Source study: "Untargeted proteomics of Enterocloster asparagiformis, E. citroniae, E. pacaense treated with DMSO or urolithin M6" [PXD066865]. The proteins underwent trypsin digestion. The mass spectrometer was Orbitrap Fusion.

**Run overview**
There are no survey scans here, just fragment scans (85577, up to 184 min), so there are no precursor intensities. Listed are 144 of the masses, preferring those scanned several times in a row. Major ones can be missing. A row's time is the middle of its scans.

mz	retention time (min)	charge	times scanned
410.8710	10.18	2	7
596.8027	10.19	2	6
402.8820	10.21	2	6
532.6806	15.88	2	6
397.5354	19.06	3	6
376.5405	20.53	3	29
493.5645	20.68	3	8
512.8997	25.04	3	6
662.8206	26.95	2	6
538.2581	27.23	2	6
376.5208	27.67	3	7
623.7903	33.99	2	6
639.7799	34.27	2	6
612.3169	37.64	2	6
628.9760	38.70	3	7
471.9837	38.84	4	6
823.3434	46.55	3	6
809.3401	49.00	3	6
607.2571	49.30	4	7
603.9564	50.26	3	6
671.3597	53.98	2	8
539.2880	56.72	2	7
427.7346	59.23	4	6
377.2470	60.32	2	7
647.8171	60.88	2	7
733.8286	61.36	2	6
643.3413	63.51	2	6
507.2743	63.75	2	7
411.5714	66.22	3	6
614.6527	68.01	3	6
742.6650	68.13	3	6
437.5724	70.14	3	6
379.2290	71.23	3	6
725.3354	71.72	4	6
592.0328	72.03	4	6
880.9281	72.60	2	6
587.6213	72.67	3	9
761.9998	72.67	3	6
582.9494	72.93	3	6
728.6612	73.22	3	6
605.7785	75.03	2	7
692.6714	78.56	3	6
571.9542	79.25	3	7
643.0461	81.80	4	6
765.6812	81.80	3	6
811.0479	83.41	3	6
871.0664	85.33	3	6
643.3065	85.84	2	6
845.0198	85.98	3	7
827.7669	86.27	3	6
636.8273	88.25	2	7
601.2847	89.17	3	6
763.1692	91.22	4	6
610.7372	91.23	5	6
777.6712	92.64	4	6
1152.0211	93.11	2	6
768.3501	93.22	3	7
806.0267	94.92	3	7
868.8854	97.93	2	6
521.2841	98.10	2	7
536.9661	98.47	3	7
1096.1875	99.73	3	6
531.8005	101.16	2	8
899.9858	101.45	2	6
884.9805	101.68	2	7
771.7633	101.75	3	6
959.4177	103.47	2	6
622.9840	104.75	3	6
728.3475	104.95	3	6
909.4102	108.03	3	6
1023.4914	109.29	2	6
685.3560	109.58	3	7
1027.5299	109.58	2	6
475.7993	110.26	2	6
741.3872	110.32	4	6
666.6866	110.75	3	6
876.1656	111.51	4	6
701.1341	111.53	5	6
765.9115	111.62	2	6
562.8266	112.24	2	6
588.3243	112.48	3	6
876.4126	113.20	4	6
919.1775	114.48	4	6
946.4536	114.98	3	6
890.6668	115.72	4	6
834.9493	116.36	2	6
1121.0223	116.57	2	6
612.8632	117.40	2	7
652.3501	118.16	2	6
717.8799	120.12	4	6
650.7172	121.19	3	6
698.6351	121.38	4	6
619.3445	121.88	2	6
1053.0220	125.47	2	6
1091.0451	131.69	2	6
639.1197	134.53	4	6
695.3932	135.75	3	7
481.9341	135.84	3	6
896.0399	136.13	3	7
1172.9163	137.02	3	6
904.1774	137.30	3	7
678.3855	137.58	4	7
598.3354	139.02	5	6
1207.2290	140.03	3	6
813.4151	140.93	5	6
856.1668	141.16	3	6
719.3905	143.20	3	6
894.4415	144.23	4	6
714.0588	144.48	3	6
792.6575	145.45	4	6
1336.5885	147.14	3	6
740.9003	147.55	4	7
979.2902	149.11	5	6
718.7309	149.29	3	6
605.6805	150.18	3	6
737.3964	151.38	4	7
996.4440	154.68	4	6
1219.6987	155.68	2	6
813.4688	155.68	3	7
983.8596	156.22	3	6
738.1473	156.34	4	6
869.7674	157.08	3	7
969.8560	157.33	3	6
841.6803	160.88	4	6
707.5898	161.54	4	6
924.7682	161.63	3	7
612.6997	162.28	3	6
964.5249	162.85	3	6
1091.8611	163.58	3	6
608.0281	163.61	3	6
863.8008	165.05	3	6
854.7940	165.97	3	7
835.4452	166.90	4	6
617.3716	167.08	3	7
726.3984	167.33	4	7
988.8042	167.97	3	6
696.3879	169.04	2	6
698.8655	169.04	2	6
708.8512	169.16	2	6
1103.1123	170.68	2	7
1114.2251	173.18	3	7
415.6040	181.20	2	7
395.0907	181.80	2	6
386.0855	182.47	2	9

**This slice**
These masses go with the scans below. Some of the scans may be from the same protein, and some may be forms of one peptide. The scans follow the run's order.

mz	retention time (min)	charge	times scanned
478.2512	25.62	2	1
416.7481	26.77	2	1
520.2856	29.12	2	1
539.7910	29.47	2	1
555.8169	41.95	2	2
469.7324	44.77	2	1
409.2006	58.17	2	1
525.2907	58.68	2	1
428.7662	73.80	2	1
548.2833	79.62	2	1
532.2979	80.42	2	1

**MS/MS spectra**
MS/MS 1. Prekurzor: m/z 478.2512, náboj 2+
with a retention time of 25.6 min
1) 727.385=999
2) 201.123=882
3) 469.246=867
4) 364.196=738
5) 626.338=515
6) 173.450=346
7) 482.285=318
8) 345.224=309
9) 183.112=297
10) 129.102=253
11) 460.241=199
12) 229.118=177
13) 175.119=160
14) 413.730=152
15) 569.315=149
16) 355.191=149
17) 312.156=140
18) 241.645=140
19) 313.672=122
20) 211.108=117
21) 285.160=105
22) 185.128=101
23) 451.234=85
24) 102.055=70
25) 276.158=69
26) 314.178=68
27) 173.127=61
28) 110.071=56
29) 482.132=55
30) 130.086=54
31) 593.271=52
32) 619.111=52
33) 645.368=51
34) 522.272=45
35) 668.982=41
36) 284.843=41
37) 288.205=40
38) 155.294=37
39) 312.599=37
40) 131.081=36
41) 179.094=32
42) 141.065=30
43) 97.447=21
Rank 1: EVTGSHGIR (prob. 99%)
Protein: 4-methyl-5(B-hydroxyethyl)-thiazole monophosphate biosynthesis (ABID13_000046, A0A3E2VFM4, Enterocloster citroniae)
Fragment assignments: 102.055 [a1], 110.071 [Imm-H], 175.119 [y1], 201.123 [a2], 211.108 [b2-H2O], 229.118 [b2], 241.645 [y4^2], 276.158 [y5-H2O^2], 285.160 [y5^2], 288.205 [y2], 312.156 [b3-H2O], 313.672 [y6^2], 345.224 [y3], 355.191 [y7-H2O^2], 364.196 [y7^2], 413.730 [y8^2], 469.246 [precursor-H2O^2], 482.285 [y4], 569.315 [y5], 593.271 [b6-H2O], 626.338 [y6], 727.385 [y7]

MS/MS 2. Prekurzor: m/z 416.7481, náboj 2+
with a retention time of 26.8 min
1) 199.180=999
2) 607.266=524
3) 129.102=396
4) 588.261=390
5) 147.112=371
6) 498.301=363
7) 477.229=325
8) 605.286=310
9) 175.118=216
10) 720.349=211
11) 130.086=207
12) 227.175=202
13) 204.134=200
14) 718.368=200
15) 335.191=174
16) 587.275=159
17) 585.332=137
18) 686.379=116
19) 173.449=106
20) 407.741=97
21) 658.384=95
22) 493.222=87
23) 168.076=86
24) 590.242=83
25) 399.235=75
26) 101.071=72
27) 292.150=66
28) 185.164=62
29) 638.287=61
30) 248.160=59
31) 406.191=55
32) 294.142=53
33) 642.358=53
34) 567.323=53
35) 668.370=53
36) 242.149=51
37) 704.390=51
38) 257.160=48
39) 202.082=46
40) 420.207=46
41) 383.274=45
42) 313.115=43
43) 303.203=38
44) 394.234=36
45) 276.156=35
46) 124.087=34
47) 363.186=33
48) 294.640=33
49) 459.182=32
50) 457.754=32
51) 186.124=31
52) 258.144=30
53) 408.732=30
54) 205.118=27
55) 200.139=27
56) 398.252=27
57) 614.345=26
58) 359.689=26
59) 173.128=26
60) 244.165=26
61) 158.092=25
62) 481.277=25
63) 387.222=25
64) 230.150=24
Rank 1: RILDSTK (prob. 99%)
Protein: GDP-L-fucose synthase (fcl, C0CVQ3, [Clostridium] asparagiforme)
Fragment assignments: 129.102 [y1-H2O], 130.086 [y1-NH3], 147.112 [y1], 230.150 [y2-H2O], 248.160 [y2], 335.191 [y3], 383.274 [b3], 407.741 [precursor-H2O^2], 481.277 [b4-NH3], 498.301 [b4], 567.323 [b5-H2O], 585.332 [b5], 658.384 [a6], 668.370 [b6-H2O], 686.379 [b6]

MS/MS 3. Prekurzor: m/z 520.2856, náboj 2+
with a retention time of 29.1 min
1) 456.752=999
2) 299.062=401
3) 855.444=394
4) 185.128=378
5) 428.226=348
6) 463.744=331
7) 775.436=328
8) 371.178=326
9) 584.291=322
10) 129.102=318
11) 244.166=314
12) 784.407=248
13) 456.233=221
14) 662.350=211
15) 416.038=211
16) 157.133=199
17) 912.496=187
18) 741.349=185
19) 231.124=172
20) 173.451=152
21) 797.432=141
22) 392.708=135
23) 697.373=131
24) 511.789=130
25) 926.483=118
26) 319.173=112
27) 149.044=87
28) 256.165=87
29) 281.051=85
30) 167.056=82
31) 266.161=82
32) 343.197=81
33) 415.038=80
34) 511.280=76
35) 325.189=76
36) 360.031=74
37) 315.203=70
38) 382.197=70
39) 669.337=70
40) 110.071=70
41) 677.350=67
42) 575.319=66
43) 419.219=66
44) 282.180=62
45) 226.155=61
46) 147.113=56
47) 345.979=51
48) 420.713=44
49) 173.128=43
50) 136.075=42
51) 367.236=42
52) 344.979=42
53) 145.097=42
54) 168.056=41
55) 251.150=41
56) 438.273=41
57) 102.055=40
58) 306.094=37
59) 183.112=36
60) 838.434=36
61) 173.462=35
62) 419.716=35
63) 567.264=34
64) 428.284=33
Rank 1: IAASIQHSRG (prob. 99%)
Protein: 4-methyl-5(B-hydroxyethyl)-thiazole monophosphate biosynthesis (ABID13_000046, A0A3E2VFM4, Enterocloster citroniae)
Fragment assignments: 110.071 [Imm-H], 157.133 [a2], 185.128 [b2], 256.165 [b3], 319.173 [y3], 325.189 [b4-H2O], 343.197 [b4], 392.708 [y7^2], 419.219 [y8-H2O^2], 419.716 [y8-NH3^2], 428.226 [y8^2], 438.273 [b5-H2O], 456.233 [y4], 463.744 [y9^2], 511.280 [precursor-H2O^2], 567.264 [y5-NH3], 584.291 [y5], 697.373 [y6], 784.407 [y7], 855.444 [y8], 926.483 [y9]
Another precursor seems to contribute: KHLSPYAPK, 2+, precursor 520.80. Ions: 147.113 [y1], 244.166 [y2], 266.161 [b2], 315.203 [y3], 575.319 [y5], 662.350 [y6], 775.436 [y7], 797.432 [b7], 912.496 [y8]

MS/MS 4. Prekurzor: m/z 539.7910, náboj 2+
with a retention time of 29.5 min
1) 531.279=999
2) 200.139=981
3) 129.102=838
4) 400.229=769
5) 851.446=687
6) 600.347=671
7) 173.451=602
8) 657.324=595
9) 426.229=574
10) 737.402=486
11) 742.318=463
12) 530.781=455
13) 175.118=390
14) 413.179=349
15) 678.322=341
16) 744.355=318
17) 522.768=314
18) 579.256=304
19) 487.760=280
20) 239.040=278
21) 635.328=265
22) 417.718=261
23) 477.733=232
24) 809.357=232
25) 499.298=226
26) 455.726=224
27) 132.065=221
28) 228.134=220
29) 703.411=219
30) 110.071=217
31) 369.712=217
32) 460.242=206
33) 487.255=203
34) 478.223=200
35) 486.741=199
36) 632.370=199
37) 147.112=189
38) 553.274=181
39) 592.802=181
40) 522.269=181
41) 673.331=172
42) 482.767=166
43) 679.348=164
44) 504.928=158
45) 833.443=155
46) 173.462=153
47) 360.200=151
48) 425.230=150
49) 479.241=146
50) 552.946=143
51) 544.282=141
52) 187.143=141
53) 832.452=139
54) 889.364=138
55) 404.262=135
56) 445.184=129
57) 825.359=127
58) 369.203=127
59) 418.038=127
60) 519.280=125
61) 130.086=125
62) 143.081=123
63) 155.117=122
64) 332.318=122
Rank 1: NINHTVPQR (prob. 99%)
Protein: FAD-dependent oxidoreductase (WMQ36_04910, A0ABV1D2T0, Enterocloster hominis)
Fragment assignments: 110.071 [Imm-H], 175.118 [y1], 200.139 [a2], 228.134 [b2], 360.200 [y6-H2O^2], 369.203 [y6^2], 400.229 [y3], 417.718 [y7-NH3^2], 426.229 [y7^2], 479.241 [b4], 482.767 [y8^2], 499.298 [y4], 530.781 [precursor-H2O^2], 531.279 [precursor-NH3^2], 600.347 [y5], 679.348 [b6], 737.402 [y6], 833.443 [y7-H2O], 851.446 [y7]

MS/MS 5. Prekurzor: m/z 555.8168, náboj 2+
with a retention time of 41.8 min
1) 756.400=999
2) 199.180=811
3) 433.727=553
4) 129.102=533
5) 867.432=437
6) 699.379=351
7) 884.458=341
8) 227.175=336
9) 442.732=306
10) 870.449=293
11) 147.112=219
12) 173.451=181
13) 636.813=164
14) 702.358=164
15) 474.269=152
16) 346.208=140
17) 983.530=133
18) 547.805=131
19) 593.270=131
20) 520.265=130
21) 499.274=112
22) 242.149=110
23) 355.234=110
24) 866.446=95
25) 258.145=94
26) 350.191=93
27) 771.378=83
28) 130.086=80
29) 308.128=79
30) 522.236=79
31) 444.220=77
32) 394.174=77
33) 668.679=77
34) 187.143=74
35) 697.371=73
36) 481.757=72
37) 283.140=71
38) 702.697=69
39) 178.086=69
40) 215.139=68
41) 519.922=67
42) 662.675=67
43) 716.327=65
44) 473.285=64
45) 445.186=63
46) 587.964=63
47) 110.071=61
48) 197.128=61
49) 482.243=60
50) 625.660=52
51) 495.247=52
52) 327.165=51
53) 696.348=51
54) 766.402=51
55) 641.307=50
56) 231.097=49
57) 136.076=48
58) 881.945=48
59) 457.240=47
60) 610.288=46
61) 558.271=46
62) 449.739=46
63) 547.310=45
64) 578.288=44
Rank 1: LLQGPQQAQK (prob. 99%)
Protein: 4-methyl-5(B-hydroxyethyl)-thiazole monophosphate biosynthesis (ABID13_000046, A0A3E2VFM4, Enterocloster citroniae)
Fragment assignments: 129.102 [y1-H2O], 130.086 [y1-NH3], 147.112 [y1], 199.180 [a2], 227.175 [b2], 242.149 [int LQ], 258.145 [y2-NH3], 283.140 [int QGP], 346.208 [y3], 350.191 [y6^2], 355.234 [b3], 442.732 [y8^2], 457.240 [y4-NH3], 474.269 [y4], 499.274 [y9^2], 699.379 [y6], 756.400 [y7], 867.432 [y8-NH3], 884.458 [y8]

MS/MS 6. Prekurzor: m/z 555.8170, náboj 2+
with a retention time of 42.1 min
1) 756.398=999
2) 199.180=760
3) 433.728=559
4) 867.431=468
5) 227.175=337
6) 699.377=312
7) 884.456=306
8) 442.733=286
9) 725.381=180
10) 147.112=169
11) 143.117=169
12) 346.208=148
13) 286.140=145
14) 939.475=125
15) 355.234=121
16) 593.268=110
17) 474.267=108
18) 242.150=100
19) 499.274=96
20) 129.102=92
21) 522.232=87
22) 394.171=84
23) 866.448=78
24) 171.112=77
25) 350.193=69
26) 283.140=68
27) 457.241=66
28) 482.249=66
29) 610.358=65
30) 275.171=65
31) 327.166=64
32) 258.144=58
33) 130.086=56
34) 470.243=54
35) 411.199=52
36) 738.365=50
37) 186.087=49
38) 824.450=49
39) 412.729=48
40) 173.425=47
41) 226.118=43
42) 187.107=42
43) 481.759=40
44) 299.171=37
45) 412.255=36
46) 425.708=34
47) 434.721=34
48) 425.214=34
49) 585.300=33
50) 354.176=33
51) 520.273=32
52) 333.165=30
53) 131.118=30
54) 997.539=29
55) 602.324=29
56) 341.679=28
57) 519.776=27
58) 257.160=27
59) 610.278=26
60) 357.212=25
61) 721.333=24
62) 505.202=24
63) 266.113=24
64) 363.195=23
The same precursor as scan 5 and at about the same time. Recurring here: scan 5's y3, y4, y6, y6^2, y7, y8, y8^2 and y9^2.
Rank 1: LLQGPQQAQK (prob. 99%)
Protein: 4-methyl-5(B-hydroxyethyl)-thiazole monophosphate biosynthesis (ABID13_000046, A0A3E2VFM4, Enterocloster citroniae)
Fragment assignments: 129.102 [y1-H2O], 130.086 [y1-NH3], 147.112 [y1], 186.087 [int QG], 199.180 [a2], 226.118 [int PQ], 227.175 [b2], 242.150 [int LQ], 257.160 [y2-H2O], 258.144 [y2-NH3], 275.171 [y2], 283.140 [int QGP], 299.171 [int LQG], 341.679 [y6-NH3^2], 346.208 [y3], 350.193 [y6^2], 354.176 [int PQQ], 355.234 [b3], 411.199 [int QGPQ], 412.255 [b4], 425.214 [int PQQA], 442.733 [y8^2], 457.241 [y4-NH3], 474.267 [y4], 499.274 [y9^2], 585.300 [y5-NH3], 602.324 [y5], 699.377 [y6], 756.398 [y7], 867.431 [y8-NH3], 884.456 [y8], 997.539 [y9]

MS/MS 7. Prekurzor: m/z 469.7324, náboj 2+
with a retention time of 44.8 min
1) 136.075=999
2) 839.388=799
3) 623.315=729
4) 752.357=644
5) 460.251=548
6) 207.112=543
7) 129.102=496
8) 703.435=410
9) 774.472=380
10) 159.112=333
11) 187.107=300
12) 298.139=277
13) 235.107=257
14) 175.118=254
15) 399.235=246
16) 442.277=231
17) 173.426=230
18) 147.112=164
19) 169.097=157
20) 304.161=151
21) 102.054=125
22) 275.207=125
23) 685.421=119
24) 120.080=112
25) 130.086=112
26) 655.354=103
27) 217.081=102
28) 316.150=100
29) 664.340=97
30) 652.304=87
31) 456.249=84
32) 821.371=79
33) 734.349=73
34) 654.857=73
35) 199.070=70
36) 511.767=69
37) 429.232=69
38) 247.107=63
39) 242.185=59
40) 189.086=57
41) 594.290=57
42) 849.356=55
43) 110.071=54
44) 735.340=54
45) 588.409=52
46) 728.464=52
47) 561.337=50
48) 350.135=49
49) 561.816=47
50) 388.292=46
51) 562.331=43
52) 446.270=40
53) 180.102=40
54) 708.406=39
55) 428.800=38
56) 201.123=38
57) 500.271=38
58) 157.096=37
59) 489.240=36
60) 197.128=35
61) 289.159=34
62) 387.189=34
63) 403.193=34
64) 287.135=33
Rank 1: VSEYGVER (prob. 99%)
Protein: Thymidine phosphorylase (WMQ36_25685, A0ABV1DED8, Enterocloster hominis)
Fragment assignments: 102.054 [Imm-E], 129.102 [int GV-CO], 136.075 [Imm-Y], 157.096 [int GV], 159.112 [a2], 169.097 [b2-H2O], 175.118 [y1], 187.107 [b2], 189.086 [int SE-CO], 199.070 [int SE-H2O], 217.081 [int SE], 287.135 [y2-NH3], 298.139 [b3-H2O], 304.161 [y2], 316.150 [b3], 350.135 [int EYG], 460.251 [y4], 623.315 [y5], 734.349 [y6-H2O], 752.357 [y6], 821.371 [y7-H2O], 839.388 [y7]

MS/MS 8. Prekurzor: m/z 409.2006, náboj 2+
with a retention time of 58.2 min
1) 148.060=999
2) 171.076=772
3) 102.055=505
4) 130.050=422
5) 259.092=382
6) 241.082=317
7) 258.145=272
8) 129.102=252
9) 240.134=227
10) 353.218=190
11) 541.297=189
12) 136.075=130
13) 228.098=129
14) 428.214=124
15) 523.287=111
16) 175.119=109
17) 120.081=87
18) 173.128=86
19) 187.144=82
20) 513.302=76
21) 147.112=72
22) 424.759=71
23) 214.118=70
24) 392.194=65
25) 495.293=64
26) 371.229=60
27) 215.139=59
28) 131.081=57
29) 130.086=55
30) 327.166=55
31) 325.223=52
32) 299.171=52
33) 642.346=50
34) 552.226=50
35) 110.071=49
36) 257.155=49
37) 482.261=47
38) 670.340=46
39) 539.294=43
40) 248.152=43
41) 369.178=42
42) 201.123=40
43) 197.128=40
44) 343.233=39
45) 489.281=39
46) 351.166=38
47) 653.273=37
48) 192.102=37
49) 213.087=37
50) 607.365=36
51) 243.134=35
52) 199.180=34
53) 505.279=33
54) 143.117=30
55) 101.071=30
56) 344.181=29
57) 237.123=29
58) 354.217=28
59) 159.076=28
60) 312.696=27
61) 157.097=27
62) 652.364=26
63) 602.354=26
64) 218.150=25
Rank 1: unknown

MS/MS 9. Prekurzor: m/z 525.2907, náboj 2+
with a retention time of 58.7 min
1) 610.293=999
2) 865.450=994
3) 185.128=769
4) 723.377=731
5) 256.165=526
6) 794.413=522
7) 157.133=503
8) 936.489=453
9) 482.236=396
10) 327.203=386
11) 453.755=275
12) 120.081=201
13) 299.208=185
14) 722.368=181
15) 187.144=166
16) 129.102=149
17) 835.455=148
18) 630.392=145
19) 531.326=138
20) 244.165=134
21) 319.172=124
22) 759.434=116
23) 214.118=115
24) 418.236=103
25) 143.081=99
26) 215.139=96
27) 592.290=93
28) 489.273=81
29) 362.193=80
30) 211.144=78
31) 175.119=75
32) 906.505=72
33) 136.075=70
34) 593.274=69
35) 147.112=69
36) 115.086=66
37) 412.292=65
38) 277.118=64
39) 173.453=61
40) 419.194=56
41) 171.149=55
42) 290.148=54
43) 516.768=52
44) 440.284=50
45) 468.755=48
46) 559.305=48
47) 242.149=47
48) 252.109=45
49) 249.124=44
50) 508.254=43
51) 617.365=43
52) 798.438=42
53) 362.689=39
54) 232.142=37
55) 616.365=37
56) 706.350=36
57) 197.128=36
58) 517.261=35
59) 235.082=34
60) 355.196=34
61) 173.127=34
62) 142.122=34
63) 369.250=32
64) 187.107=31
Rank 1: IAAAIQYSRG (prob. 99%)
Protein: a variant or close relative of 4-methyl-5(B-hydroxyethyl)-thiazole monophosphate biosynthesis (ABID13_000046, A0A3E2VFM4, Enterocloster citroniae)
Fragment assignments: 115.086 [int AA-CO], 136.075 [Imm-Y], 143.081 [int AA], 157.133 [a2], 185.128 [b2], 214.118 [int AAA], 232.142 [y2], 242.149 [int IQ], 256.165 [b3], 299.208 [a4], 319.172 [y3], 327.203 [b4], 362.193 [y6^2], 412.292 [a5], 440.284 [b5], 482.236 [y4], 610.293 [y5], 706.350 [y6-NH3], 723.377 [y6], 794.413 [y7], 865.450 [y8], 936.489 [y9]

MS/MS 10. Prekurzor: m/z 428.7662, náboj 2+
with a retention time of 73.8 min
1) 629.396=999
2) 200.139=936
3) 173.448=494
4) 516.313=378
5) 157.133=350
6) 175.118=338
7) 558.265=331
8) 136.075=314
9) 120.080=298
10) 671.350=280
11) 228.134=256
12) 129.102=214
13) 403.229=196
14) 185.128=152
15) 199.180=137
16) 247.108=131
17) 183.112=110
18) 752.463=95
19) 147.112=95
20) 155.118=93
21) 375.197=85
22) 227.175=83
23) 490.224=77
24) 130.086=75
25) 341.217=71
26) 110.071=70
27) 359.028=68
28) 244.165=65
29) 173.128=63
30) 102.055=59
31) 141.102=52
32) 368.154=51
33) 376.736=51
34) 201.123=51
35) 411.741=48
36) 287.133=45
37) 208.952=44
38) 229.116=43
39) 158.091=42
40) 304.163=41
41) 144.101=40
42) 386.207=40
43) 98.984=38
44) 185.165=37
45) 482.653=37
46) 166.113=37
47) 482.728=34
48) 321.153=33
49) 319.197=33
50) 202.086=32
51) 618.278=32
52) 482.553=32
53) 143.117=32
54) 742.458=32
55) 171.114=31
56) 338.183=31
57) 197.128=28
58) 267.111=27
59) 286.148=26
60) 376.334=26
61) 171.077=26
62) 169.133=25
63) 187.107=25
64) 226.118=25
Rank 1: NILIVER (prob. 95%)
Protein: FAD-dependent oxidoreductase (WMQ36_04910, A0ABV1D2T0, Enterocloster hominis)
Fragment assignments: 102.055 [Imm-E], 158.091 [y1-NH3], 175.118 [y1], 199.180 [int IL-CO], 200.139 [a2], 201.123 [int VE-CO], 227.175 [int IL], 228.134 [b2], 229.116 [int VE], 286.148 [y2-H2O], 287.133 [y2-NH3], 304.163 [y2], 341.217 [b3], 403.229 [y3], 516.313 [y4], 629.396 [y5]

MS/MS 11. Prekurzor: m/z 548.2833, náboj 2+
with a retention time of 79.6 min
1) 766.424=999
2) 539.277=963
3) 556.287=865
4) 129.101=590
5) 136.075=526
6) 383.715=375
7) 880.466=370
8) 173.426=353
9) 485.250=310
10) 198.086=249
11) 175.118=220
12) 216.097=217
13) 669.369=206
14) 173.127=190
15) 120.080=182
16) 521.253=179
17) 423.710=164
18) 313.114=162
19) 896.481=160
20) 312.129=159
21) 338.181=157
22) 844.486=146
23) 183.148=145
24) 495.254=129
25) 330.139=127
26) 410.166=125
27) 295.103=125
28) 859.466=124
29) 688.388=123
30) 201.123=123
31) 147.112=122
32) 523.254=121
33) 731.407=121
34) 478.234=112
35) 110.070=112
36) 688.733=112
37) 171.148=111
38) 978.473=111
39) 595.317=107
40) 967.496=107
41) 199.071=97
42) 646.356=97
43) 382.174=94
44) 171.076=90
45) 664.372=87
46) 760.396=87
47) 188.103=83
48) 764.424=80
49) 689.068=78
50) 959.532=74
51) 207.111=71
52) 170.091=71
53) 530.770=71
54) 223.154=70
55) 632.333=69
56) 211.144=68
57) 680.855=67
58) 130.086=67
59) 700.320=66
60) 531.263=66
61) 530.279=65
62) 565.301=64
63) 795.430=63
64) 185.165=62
Rank 1: QSNPIAFYR (prob. 99%)
Protein: MBL fold metallo-hydrolase (WMQ36_00090, A0ABV1CZ03, Enterocloster hominis)
Fragment assignments: 120.080 [Imm-F], 136.075 [Imm-Y], 175.118 [y1], 183.148 [int PI-CO], 188.103 [a2], 198.086 [b2-H2O], 199.071 [b2-NH3], 211.144 [int PI], 216.097 [b2], 312.129 [b3-H2O], 313.114 [b3-NH3], 330.139 [b3], 338.181 [y2], 382.174 [int AFY], 383.715 [y6^2], 410.166 [b4-NH3], 485.250 [y3], 523.254 [b5-NH3], 539.277 [precursor-H2O^2], 556.287 [y4], 669.369 [y5], 766.424 [y6], 880.466 [y7], 967.496 [y8]

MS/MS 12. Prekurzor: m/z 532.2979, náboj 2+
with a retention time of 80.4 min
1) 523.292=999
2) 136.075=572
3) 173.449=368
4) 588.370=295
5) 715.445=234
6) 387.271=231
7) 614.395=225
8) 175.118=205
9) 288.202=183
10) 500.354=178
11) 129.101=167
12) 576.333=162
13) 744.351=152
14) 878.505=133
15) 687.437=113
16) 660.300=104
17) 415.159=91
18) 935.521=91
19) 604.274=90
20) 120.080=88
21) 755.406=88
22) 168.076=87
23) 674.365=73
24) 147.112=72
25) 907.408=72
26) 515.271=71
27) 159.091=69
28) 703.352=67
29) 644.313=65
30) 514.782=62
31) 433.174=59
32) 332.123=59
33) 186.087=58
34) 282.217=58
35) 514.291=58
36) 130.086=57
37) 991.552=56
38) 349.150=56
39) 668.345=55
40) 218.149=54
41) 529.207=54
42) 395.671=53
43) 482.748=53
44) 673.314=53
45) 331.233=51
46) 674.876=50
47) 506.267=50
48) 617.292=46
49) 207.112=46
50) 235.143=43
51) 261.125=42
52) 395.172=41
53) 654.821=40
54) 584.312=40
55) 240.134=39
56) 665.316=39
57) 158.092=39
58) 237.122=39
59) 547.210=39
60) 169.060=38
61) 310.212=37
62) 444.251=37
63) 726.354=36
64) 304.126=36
Rank 1: QGYTNLVLR (prob. 99%)
Protein: GDP-L-fucose synthase (fcl, C0CVQ3, [Clostridium] asparagiforme)
Fragment assignments: 136.075 [Imm-Y], 158.092 [a2], 168.076 [b2-H2O], 169.060 [b2-NH3], 175.118 [y1], 186.087 [b2], 288.202 [y2], 332.123 [b3-NH3], 349.150 [b3], 387.271 [y3], 433.174 [b4-NH3], 500.354 [y4], 523.292 [precursor-H2O^2], 547.210 [b5-NH3], 614.395 [y5], 660.300 [b6-NH3], 715.445 [y6], 878.505 [y7], 935.521 [y8]

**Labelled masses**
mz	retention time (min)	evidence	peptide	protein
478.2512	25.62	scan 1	EVTGSHGIR	4-methyl-5(B-hydroxyethyl)-thiazole monophosphate biosynthesis (A0A3E2VFM4)
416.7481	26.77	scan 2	RILDSTK	fcl
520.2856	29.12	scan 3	IAASIQHSRG	4-methyl-5(B-hydroxyethyl)-thiazole monophosphate biosynthesis (A0A3E2VFM4)
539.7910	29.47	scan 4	NINHTVPQR	FAD-dependent oxidoreductase (A0ABV1D2T0)
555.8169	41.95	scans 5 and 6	LLQGPQQAQK	4-methyl-5(B-hydroxyethyl)-thiazole monophosphate biosynthesis (A0A3E2VFM4)
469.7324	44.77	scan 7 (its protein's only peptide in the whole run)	VSEYGVER	Thymidine phosphorylase (A0ABV1DED8) (rests on one peptide)
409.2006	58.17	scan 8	no label	-
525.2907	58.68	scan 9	IAAAIQYSRG	a variant or close relative of 4-methyl-5(B-hydroxyethyl)-thiazole monophosphate biosynthesis (A0A3E2VFM4)
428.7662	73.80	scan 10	NILIVER	FAD-dependent oxidoreductase (A0ABV1D2T0)
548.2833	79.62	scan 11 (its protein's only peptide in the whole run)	QSNPIAFYR	MBL fold metallo-hydrolase (A0ABV1CZ03) (rests on one peptide)
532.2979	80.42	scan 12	QGYTNLVLR	fcl

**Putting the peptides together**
- Scans 1, 3, 5, 6 and 9: 4 peptides of 4-methyl-5(B-hydroxyethyl)-thiazole monophosphate biosynthesis (ABID13_000046, A0A3E2VFM4, Enterocloster citroniae) or of its close relatives.
- Scans 2 and 12: 2 peptides of GDP-L-fucose synthase (fcl, C0CVQ3, [Clostridium] asparagiforme). These scans cover residues 27-35 and 275-281 of its 309 residues.
- Scans 4 and 10: 2 peptides of FAD-dependent oxidoreductase (WMQ36_04910, A0ABV1D2T0, Enterocloster hominis). These scans cover residues 34-40 and 342-350 of its 415 residues.